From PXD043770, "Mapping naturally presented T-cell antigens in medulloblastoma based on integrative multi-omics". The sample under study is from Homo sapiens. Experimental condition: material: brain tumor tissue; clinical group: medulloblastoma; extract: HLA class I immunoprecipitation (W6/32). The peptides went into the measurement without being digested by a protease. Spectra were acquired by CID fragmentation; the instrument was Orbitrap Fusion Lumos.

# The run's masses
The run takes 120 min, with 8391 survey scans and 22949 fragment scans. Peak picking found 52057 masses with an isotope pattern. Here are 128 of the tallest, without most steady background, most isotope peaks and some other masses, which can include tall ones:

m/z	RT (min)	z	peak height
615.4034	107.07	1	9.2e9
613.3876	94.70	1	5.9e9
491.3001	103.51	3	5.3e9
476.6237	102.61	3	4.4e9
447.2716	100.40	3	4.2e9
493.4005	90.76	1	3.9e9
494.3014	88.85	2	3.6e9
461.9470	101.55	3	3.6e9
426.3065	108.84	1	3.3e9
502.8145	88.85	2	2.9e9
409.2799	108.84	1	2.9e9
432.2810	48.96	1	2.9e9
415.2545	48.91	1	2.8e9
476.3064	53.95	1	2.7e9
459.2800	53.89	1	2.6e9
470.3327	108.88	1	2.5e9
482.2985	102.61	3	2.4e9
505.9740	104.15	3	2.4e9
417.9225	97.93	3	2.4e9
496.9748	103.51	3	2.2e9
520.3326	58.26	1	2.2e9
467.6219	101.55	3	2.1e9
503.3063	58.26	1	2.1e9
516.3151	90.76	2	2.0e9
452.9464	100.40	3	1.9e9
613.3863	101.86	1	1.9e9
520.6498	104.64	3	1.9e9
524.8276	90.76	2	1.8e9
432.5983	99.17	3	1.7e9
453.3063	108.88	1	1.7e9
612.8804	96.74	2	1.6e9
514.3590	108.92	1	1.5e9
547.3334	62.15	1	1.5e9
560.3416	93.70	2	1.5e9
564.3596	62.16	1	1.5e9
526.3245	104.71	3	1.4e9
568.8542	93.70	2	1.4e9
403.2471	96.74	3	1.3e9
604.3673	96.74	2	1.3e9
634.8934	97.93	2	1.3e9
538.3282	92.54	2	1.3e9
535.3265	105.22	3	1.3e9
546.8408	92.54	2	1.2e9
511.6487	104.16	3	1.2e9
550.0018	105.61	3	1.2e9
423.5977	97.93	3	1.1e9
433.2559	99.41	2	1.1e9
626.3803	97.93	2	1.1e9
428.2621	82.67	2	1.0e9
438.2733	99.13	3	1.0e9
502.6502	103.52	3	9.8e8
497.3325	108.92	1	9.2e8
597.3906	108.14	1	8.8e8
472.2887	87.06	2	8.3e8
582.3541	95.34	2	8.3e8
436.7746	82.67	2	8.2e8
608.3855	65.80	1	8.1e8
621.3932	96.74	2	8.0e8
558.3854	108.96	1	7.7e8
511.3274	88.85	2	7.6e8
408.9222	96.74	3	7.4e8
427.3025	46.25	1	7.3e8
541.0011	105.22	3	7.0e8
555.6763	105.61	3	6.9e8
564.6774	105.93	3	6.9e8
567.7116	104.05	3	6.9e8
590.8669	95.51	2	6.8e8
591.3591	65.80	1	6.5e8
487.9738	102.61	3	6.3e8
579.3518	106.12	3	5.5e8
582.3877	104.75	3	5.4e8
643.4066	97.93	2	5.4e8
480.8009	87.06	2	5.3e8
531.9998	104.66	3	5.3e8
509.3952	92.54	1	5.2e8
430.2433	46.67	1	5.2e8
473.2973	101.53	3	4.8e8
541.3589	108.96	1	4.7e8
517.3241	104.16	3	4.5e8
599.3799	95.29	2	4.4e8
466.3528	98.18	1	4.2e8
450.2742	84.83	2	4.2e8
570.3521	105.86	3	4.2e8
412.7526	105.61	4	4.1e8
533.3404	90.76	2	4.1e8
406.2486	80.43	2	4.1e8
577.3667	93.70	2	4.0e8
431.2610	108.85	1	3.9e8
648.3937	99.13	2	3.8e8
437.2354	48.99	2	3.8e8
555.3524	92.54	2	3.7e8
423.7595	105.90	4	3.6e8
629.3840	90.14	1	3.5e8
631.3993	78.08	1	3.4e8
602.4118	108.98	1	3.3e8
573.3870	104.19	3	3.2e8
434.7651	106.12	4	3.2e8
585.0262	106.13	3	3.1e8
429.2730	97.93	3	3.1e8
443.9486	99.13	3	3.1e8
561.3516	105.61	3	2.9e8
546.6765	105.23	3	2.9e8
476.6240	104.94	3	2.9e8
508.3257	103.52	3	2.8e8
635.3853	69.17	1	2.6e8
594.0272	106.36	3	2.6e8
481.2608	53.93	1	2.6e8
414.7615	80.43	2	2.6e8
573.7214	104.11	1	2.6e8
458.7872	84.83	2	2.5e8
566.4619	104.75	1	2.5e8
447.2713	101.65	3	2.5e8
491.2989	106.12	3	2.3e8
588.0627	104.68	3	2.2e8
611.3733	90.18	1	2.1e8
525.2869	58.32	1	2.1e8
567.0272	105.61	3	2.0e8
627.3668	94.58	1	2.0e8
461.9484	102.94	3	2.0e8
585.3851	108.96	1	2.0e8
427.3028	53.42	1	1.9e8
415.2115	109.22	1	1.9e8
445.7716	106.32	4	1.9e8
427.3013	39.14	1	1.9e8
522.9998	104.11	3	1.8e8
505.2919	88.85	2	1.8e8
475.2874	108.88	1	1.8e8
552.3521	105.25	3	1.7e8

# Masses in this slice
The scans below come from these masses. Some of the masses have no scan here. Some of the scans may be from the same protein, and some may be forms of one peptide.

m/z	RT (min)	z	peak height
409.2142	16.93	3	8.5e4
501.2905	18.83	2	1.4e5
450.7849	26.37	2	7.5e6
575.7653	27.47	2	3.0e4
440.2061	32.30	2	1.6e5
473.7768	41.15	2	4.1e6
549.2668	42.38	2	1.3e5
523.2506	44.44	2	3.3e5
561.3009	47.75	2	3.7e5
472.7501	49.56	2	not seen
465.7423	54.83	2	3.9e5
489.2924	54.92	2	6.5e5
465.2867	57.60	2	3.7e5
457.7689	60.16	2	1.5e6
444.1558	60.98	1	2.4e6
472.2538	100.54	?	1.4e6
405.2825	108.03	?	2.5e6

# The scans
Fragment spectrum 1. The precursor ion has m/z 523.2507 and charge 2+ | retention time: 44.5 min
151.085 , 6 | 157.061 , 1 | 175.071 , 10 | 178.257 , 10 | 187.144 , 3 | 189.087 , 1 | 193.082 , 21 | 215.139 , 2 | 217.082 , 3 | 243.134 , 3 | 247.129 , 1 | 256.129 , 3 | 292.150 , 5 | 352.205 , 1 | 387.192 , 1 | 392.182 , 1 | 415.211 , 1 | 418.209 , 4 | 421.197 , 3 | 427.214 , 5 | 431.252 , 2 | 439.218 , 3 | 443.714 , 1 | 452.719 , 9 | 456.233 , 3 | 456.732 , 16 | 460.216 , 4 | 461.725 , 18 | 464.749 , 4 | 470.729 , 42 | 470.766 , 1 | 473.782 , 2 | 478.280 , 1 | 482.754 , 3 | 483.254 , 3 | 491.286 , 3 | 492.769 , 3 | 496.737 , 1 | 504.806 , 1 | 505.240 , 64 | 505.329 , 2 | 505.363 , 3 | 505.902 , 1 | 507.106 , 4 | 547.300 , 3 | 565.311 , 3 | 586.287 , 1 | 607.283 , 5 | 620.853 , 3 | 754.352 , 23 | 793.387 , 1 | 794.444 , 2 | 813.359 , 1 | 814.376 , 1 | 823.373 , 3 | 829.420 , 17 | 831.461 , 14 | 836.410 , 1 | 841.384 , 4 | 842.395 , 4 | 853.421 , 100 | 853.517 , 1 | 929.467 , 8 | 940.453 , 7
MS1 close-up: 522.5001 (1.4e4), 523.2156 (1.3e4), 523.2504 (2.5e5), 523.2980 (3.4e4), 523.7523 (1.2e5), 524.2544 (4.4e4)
Marked peaks:
  193.082 y2
  292.150 y3
  439.218 y4
  586.287 y5
  829.420 y7
  415.211 y7++
  217.082 b2
  460.216 b4
  607.283 b5
  754.352 b6
  853.421 b7
  427.214 b7++
  940.453 b8
  470.729 b8++
  175.071 y2-H2O
  418.209 b7-H2O++
  461.725 b8-H2O++
  189.087 a2
Assignment: SESRFFVSS
Confidence: firm
Protein: Basigin (BSG, P35613)

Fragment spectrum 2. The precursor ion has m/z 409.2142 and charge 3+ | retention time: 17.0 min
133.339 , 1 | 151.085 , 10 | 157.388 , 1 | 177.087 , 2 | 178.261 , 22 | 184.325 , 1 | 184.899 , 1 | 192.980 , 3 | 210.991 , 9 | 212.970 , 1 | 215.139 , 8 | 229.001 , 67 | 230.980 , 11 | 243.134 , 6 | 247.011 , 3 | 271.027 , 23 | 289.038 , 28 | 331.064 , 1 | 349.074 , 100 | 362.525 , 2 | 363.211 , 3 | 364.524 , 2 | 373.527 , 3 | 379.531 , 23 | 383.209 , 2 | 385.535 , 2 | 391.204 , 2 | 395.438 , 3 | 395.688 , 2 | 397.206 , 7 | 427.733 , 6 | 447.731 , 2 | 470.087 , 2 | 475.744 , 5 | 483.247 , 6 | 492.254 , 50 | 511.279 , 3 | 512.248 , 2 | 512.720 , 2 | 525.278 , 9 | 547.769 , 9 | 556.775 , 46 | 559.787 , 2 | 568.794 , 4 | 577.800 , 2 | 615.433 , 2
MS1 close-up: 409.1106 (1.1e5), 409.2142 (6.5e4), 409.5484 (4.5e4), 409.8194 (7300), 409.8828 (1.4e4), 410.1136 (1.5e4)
Marked peaks:
  177.087 y2
  363.211 y6++
  427.733 y7++
  492.254 y8++
  556.775 y9++
  243.134 b2
  475.744 b7++
  525.278 b8++
  568.794 b9++
  483.247 y8-H2O++
  547.769 y9-H2O++
  559.787 b9-H2O++
  215.139 a2
Assignment: LEEERRHVSA
Confidence: firm
Protein: Catenin delta-1 (CTNND1, O60716)

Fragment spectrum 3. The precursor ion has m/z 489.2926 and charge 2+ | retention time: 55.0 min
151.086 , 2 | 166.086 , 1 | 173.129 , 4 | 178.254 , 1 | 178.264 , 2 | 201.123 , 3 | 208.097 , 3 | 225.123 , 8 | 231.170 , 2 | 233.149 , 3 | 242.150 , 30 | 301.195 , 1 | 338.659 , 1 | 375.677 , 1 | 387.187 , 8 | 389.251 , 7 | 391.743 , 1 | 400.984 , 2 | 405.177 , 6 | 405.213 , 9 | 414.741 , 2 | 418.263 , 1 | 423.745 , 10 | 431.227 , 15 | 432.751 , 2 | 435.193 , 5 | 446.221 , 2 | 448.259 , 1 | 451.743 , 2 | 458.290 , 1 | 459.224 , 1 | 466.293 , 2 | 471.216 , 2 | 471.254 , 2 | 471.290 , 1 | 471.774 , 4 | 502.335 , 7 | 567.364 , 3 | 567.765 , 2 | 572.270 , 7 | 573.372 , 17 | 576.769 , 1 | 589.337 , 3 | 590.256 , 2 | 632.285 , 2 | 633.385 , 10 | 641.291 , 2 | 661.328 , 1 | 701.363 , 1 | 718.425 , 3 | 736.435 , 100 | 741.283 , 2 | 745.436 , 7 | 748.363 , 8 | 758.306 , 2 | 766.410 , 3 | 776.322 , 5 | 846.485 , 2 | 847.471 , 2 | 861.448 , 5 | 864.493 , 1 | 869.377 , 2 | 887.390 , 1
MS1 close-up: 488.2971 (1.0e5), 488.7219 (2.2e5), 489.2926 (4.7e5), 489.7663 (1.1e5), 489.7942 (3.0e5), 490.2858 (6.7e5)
Marked peaks:
  233.149 y2
  389.251 y3
  502.335 y4
  573.372 y5
  736.435 y6
  864.493 y7
  432.751 y7++
  242.150 b2
  405.213 b3
  589.337 b5
  745.436 b6
  846.485 b7
  423.745 b7++
  718.425 y6-H2O
  847.471 y7-NH3
  225.123 b2-NH3
  459.224 b4-NH3
  414.741 b7-H2O++
Assignment: IQYALRTL
Confidence: firm
Protein: Serine--tRNA ligase, cytoplasmic (SARS1, P49591)

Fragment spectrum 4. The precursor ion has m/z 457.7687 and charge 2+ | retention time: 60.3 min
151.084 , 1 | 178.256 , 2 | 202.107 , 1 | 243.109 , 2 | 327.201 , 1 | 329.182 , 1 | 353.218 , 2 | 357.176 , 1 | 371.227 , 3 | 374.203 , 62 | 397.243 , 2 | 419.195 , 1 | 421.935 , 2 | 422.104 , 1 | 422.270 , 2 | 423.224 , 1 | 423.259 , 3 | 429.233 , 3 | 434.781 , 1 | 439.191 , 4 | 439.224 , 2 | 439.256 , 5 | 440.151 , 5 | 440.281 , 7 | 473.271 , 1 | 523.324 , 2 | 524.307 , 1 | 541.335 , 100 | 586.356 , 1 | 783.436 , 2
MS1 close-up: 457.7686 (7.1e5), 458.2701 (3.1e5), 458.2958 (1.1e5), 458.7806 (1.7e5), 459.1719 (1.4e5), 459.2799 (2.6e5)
Marked peaks:
  374.203 y3
  473.271 y4
  586.356 y5
  329.182 b3
  541.335 b5
  243.109 y2-H2O
  357.176 y3-NH3
  523.324 b5-H2O
  524.307 b5-NH3
Assignment: QSLIVLQN
Confidence: tentative
Could also be: NLTIVGANL - speculative; SQILVNQI - speculative
Different peptides fit this precursor.

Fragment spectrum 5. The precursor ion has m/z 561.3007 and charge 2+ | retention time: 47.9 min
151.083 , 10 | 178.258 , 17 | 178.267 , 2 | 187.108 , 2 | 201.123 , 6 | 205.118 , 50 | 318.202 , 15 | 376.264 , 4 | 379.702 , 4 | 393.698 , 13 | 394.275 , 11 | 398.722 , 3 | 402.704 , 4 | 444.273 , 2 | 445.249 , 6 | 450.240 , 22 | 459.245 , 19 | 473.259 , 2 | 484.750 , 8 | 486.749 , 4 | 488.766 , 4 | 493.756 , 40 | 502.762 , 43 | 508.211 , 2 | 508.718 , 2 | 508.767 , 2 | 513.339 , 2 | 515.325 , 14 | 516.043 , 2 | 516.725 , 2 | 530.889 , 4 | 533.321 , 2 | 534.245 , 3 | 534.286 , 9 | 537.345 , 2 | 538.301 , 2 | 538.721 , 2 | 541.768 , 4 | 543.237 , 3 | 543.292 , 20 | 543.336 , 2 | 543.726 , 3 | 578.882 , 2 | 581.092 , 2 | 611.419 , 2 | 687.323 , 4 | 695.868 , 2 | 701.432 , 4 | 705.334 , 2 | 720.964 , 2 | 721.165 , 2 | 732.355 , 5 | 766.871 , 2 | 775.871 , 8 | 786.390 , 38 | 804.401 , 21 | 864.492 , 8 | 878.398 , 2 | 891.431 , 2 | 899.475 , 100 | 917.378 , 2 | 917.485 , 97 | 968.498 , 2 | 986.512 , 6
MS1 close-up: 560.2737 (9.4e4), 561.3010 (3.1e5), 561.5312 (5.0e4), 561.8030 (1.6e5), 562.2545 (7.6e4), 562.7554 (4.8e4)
Marked peaks:
  205.118 y2
  318.202 y3
  701.432 y6
  864.492 y7
  705.334 b5
  804.401 b6
  402.704 b6++
  917.485 b7
  459.245 b7++
  502.762 b8++
  187.108 y2-H2O
  687.323 b5-H2O
  786.390 b6-H2O
  393.698 b6-H2O++
  899.475 b7-H2O
  450.240 b7-H2O++
  986.512 b8-H2O
  493.756 b8-H2O++
  201.123 internal IS
Assignment: EQYRQVISV
Confidence: firm
Protein: Vacuolar protein sorting-associated protein 11 homolog (VPS11, Q9H270)

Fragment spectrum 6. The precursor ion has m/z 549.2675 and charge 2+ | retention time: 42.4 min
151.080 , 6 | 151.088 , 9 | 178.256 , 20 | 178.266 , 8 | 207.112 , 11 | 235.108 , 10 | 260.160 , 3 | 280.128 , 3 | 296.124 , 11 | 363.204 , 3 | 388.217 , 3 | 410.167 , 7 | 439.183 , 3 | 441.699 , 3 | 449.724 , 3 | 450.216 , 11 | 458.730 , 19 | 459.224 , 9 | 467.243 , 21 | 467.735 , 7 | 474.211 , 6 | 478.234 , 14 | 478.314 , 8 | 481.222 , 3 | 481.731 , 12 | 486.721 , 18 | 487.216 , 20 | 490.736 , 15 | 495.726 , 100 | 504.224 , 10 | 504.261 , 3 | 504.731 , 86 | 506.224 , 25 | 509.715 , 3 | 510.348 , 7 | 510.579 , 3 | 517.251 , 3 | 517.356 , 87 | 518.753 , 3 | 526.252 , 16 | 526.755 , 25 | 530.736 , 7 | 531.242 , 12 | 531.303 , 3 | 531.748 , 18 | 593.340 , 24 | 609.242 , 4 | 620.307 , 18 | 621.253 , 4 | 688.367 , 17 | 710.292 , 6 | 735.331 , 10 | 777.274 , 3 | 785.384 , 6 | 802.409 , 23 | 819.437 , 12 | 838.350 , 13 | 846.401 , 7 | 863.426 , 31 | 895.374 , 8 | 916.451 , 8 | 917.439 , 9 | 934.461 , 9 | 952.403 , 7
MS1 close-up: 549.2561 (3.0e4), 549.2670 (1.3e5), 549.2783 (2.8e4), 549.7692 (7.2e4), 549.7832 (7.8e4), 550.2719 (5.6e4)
Marked peaks:
  296.124 y2
  410.167 y3
  620.307 y5
  735.331 y6
  863.426 y7
  934.461 y8
  467.735 y8++
  235.108 b2
  363.204 b3
  478.234 b4
  688.367 b6
  802.409 b7
  916.451 b8
  458.730 b8++
  506.224 y4-NH3
  846.401 y7-NH3
  917.439 y8-NH3
  459.224 y8-NH3++
  785.384 b7-NH3
  449.724 b8-H2O++
  450.216 b8-NH3++
  207.112 a2
Assignment: YAKDPLNNY
Confidence: firm
Protein: Inactive tyrosine-protein kinase PEAK1 (PEAK1, Q9H792)

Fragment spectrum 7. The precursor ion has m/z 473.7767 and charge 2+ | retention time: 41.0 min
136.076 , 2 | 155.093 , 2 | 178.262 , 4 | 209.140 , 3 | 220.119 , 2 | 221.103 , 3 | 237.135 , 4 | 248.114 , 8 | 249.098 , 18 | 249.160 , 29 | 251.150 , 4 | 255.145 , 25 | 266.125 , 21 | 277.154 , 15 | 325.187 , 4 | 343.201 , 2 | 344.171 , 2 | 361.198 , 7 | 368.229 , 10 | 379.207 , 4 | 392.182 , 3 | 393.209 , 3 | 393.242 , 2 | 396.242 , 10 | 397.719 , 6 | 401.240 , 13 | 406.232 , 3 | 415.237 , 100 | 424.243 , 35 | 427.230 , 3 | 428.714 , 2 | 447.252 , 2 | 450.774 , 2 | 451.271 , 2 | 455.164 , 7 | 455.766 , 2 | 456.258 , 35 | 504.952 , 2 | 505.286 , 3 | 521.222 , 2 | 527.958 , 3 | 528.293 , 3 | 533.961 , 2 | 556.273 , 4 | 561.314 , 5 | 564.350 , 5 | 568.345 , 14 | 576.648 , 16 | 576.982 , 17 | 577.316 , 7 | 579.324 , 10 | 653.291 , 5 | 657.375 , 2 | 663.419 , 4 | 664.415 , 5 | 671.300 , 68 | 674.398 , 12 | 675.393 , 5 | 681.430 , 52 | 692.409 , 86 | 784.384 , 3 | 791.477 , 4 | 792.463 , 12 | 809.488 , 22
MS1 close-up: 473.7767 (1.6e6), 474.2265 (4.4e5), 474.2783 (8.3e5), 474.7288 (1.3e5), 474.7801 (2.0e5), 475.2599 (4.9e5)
Marked peaks:
  255.145 y2
  368.229 y3
  568.345 y5
  681.430 y6
  809.488 y7
  266.125 b2
  379.207 b3
  579.324 b5
  692.409 b6
  415.237 b7++
  237.135 y2-H2O
  663.419 y6-H2O
  791.477 y7-H2O
  792.463 y7-NH3
  396.242 y7-H2O++
  248.114 b2-H2O
  249.098 b2-NH3
  361.198 b3-H2O
  561.314 b5-H2O
  674.398 b6-H2O
  406.232 b7-H2O++
  664.415 a6
  251.150 internal LH
Assignment: HQITVLHV
Confidence: firm
Protein: Very long chain fatty acid elongase 5 (ELOVL5, Q9NYP7)

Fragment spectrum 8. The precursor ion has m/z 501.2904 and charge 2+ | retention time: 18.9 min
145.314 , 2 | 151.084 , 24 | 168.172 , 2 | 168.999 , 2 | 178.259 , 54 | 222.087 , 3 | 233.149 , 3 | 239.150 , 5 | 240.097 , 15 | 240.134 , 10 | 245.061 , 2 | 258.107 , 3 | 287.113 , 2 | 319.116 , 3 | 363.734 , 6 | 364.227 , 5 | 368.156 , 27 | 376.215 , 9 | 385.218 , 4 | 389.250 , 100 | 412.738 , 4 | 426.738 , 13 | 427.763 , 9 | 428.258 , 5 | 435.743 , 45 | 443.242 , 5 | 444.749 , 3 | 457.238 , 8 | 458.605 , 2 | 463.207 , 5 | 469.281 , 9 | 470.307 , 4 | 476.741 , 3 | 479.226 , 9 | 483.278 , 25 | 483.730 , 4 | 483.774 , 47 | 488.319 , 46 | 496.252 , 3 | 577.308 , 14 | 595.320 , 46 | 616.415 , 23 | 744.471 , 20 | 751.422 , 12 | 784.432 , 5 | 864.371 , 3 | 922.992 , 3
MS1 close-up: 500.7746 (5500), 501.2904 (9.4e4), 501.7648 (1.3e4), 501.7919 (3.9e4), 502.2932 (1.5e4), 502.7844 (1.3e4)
Marked peaks:
  233.149 y2
  389.250 y3
  488.319 y4
  616.415 y5
  744.471 y6
  258.107 b2
  385.218 b6++
  435.743 b7++
  470.307 y4-H2O
  363.734 y6-H2O++
  364.227 y6-NH3++
  427.763 y7-H2O++
  428.258 y7-NH3++
  240.097 b2-H2O
  368.156 b3-H2O
  496.252 b4-H2O
  595.320 b5-H2O
  751.422 b6-H2O
  376.215 b6-H2O++
  426.738 b7-H2O++
Assignment: EQQKVRTI
Confidence: firm
Protein: Splicing factor 3B subunit 1 (SF3B1, O75533)

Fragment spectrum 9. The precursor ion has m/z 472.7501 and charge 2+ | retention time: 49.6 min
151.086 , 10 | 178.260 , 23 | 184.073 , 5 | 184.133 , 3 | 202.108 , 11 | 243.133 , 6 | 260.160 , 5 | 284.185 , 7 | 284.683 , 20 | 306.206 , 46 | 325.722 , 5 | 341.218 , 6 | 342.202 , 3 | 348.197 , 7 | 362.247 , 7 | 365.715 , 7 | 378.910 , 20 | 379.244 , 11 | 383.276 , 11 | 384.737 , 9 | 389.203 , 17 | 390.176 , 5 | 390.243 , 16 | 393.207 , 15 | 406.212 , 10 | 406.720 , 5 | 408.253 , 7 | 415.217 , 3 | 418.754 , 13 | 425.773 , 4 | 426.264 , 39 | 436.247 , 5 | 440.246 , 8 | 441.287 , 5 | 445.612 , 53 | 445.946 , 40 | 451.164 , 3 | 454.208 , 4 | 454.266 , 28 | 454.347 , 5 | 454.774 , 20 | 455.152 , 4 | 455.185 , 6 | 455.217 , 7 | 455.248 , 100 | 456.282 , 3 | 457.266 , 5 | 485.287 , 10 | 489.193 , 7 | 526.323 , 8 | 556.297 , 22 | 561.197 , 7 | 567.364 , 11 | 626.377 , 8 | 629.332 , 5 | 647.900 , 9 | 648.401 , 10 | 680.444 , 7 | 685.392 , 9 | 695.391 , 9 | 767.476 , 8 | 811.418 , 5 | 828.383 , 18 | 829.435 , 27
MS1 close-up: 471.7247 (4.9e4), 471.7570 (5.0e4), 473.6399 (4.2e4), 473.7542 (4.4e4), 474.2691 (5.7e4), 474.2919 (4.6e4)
Marked peaks:
  389.203 y4
  556.297 b5
  829.435 b8
  811.418 b8-H2O
Assignment: VEVEVTTAP
Confidence: good
Protein: Transmembrane protein 131 (TMEM131, Q92545)

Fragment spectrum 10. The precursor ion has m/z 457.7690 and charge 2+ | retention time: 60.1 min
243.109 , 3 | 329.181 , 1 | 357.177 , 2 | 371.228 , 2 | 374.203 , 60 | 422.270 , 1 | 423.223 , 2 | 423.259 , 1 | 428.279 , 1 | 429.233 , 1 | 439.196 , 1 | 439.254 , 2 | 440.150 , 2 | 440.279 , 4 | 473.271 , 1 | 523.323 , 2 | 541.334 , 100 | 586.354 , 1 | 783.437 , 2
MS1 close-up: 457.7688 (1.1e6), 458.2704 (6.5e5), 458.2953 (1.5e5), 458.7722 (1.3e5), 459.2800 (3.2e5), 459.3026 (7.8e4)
Marked peaks:
  374.203 y3
  473.271 y4
  586.354 y5
  329.181 b3
  541.334 b5
  243.109 y2-H2O
  357.177 y3-NH3
  523.323 b5-H2O
Assignment: QSLIVLQN
Confidence: tentative
Could also be: SQILVNQI - speculative; NLTIVGANL - speculative
Different peptides fit this precursor.

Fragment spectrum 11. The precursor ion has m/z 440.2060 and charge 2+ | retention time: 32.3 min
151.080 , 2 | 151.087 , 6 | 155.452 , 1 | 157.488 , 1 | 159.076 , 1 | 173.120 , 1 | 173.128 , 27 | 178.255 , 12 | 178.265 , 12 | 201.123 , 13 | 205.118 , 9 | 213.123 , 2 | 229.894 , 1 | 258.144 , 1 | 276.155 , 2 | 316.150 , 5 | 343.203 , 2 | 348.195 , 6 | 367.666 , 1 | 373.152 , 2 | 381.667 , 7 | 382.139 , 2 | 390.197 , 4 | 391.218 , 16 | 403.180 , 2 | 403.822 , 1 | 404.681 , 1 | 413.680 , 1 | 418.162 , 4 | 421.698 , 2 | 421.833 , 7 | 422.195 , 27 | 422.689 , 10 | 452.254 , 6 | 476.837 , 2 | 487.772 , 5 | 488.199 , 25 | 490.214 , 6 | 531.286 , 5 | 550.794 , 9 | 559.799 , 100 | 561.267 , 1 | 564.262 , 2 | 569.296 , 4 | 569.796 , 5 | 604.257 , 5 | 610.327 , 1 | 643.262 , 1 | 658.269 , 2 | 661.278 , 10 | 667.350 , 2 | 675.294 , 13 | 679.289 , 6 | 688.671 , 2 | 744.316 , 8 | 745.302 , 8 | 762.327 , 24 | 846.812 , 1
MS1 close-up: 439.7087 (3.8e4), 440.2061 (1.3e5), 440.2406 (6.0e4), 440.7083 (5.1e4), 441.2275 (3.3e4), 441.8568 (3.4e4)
Marked peaks:
  205.118 y2
  276.155 y3
  390.197 y4
  564.262 y6
  679.289 y7
  201.123 b2
  316.150 b3
  403.180 b4
  490.214 b5
  604.257 b6
  675.294 b7
  762.327 b8
  258.144 y3-H2O
  661.278 y7-H2O
  658.269 b7-NH3
  744.316 b8-H2O
  745.302 b8-NH3
  173.128 a2
Assignment: SLDSSNASV
Confidence: firm
Protein: Calcium/calmodulin-dependent protein kinase type 1D (CAMK1D, Q8IU85)

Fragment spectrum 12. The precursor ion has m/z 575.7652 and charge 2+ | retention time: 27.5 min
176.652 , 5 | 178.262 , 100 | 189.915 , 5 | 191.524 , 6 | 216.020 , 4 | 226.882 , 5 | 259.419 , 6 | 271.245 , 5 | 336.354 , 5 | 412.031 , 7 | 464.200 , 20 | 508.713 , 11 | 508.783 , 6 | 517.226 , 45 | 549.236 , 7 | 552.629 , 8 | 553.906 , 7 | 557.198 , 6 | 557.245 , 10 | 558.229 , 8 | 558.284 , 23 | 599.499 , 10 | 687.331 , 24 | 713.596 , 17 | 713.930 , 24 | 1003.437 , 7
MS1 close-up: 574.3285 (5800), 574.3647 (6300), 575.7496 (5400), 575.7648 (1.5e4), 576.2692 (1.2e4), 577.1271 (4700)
Marked peaks: nothing assigned
Assignment: no peptide assigned

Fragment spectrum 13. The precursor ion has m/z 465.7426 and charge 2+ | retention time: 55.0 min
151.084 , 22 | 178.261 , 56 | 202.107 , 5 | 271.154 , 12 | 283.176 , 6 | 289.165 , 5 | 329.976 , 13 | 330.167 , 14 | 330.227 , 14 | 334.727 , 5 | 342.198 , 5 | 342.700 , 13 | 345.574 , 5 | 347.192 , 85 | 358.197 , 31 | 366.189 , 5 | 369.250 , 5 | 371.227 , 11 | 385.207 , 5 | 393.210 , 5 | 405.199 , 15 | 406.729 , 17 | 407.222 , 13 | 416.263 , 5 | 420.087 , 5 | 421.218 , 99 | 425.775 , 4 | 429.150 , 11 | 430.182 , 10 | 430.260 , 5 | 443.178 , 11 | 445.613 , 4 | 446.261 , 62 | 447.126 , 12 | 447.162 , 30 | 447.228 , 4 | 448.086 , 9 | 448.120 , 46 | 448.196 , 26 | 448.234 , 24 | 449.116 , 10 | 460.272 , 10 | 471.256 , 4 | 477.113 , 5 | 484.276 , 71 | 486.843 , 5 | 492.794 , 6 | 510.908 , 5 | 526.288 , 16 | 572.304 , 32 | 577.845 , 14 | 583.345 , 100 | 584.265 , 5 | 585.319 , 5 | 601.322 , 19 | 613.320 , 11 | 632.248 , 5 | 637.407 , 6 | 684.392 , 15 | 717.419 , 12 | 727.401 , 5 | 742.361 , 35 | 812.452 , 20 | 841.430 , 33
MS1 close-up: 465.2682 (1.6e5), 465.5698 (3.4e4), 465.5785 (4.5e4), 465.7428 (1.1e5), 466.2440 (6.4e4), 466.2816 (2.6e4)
Marked peaks:
  405.199 y4
  601.322 y6
  330.167 b3
  526.288 b5
  613.320 b6
  742.361 b7
  841.430 b8
Assignment: SELPVSEVA
Confidence: good
Protein: Calcium-transporting ATPase type 2C member 1 (ATP2C1, P98194)
Likely also present: VVDAVVTQV, charge 2, m/z 465.27; its peaks: y3 347.192, b4 385.207, y4 446.261, b5 484.276, b6 583.345, b7 684.392, b8 812.452

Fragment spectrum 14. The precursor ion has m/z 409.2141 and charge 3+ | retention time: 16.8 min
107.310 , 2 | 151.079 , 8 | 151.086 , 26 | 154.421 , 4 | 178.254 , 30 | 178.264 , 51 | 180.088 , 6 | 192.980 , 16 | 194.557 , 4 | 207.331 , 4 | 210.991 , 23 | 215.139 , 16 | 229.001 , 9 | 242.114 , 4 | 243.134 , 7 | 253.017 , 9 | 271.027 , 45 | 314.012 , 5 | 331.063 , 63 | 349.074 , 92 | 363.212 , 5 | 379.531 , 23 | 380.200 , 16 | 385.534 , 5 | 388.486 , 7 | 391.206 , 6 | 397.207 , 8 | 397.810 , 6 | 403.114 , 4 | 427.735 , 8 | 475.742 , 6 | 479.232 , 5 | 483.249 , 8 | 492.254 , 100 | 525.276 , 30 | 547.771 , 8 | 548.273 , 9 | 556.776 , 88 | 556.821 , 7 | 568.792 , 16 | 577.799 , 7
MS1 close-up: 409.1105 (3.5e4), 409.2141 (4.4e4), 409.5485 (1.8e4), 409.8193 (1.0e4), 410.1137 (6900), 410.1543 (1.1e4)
The same precursor as scan 2 and at about the same time. The peaks in common include scan 2's b2, b7++, b8++, b9++, y6++, y7++, y8++ and y9++.
Marked peaks:
  363.212 y6++
  427.735 y7++
  492.254 y8++
  556.776 y9++
  243.134 b2
  475.742 b7++
  525.276 b8++
  568.792 b9++
  483.249 y8-H2O++
  547.771 y9-H2O++
  215.139 a2
  548.273 y9-H2O++ 13C
Assignment: LEEERRHVSA
Confidence: firm
Protein: Catenin delta-1 (CTNND1, O60716)

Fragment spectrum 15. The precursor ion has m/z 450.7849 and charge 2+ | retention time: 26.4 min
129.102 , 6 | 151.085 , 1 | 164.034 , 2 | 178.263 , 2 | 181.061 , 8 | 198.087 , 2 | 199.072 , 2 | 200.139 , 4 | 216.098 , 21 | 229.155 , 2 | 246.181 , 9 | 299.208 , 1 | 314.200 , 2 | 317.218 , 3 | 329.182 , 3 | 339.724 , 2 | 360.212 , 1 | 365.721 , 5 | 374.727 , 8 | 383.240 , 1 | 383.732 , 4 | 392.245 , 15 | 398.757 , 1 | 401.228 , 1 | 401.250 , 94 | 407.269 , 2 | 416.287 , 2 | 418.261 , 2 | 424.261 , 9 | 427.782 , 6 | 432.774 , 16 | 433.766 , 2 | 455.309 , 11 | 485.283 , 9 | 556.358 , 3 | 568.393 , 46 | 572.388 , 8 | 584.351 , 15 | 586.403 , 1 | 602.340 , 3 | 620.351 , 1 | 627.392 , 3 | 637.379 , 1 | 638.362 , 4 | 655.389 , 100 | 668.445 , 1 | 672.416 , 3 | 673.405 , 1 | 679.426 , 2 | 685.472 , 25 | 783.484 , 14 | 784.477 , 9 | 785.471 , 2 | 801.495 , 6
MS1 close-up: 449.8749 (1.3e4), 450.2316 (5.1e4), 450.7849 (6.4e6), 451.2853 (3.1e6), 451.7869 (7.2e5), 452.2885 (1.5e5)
Marked peaks:
  246.181 y2
  317.218 y3
  416.287 y4
  572.388 y5
  685.472 y6
  407.269 y7++
  216.098 b2
  329.182 b3
  485.283 b4
  584.351 b5
  655.389 b6
  783.484 b7
  392.245 b7++
  229.155 y2-NH3
  299.208 y3-H2O
  668.445 y6-NH3
  398.757 y7-NH3++
  198.087 b2-H2O
  199.072 b2-NH3
  637.379 b6-H2O
  638.362 b6-NH3
  383.240 b7-H2O++
  383.732 b7-NH3++
  556.358 a5
  627.392 a6
  200.139 internal AK
  455.309 internal RVAK
Assignment: SQLRVAKV
Confidence: firm
Protein: Large ribosomal subunit protein uL29 (RPL35, P42766)

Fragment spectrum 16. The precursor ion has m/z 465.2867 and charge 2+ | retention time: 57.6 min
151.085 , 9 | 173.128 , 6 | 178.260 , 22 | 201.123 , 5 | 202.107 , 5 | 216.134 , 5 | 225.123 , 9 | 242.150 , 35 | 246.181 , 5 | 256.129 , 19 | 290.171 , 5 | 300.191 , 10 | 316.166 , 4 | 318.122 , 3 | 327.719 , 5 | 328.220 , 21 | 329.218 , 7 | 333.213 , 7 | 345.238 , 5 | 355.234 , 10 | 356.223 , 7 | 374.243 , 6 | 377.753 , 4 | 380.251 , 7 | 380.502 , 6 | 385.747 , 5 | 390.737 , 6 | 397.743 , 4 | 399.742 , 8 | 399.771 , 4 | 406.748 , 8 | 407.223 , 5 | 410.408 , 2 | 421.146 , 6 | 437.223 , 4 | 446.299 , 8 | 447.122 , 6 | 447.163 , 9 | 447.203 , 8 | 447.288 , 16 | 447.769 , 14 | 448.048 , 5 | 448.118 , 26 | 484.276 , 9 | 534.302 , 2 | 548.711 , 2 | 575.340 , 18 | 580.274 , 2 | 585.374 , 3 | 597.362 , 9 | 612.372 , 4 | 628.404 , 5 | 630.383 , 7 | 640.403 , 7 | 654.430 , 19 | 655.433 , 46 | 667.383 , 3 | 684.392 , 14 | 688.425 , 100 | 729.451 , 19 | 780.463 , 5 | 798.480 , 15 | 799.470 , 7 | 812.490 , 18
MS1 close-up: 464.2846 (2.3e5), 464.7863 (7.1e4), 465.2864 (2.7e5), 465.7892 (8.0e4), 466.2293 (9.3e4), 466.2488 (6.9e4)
Marked peaks:
  246.181 y2
  333.213 y3
  446.299 y4
  575.340 y5
  688.425 y6
  242.150 b2
  355.234 b3
  484.276 b4
  597.362 b5
  684.392 b6
  812.490 b7
  406.748 b7++
  399.742 y7-H2O++
  225.123 b2-NH3
  397.743 b7-H2O++
  173.128 internal LS-CO
  201.123 internal LS
  216.134 internal SK
  329.218 internal LSK
Assignment: LQLELSKV
Confidence: firm
Protein: Prelamin-A/C (LMNA, P02545)

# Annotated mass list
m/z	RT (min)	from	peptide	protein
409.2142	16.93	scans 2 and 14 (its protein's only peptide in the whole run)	LEEERRHVSA	CTNND1 (rests on one peptide)
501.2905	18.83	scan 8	EQQKVRTI	SF3B1
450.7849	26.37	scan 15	SQLRVAKV	RPL35
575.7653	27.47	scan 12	unlabelled	-
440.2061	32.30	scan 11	SLDSSNASV	CAMK1D
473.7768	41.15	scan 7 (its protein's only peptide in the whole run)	HQITVLHV	ELOVL5 (rests on one peptide)
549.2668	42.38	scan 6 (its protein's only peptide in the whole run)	YAKDPLNNY	PEAK1 (rests on one peptide)
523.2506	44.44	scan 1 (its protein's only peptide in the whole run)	SESRFFVSS	BSG (rests on one peptide)
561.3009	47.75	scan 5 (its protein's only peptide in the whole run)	EQYRQVISV	VPS11 (rests on one peptide)
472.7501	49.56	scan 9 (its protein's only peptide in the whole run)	VEVEVTTAP	TMEM131 (rests on one peptide)
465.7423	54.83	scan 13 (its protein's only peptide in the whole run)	SELPVSEVA	ATP2C1 (rests on one peptide)
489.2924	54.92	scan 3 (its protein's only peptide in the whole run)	IQYALRTL	SARS1 (rests on one peptide)
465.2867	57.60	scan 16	LQLELSKV	LMNA
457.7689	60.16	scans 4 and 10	QSLIVLQN (only a guess)	-
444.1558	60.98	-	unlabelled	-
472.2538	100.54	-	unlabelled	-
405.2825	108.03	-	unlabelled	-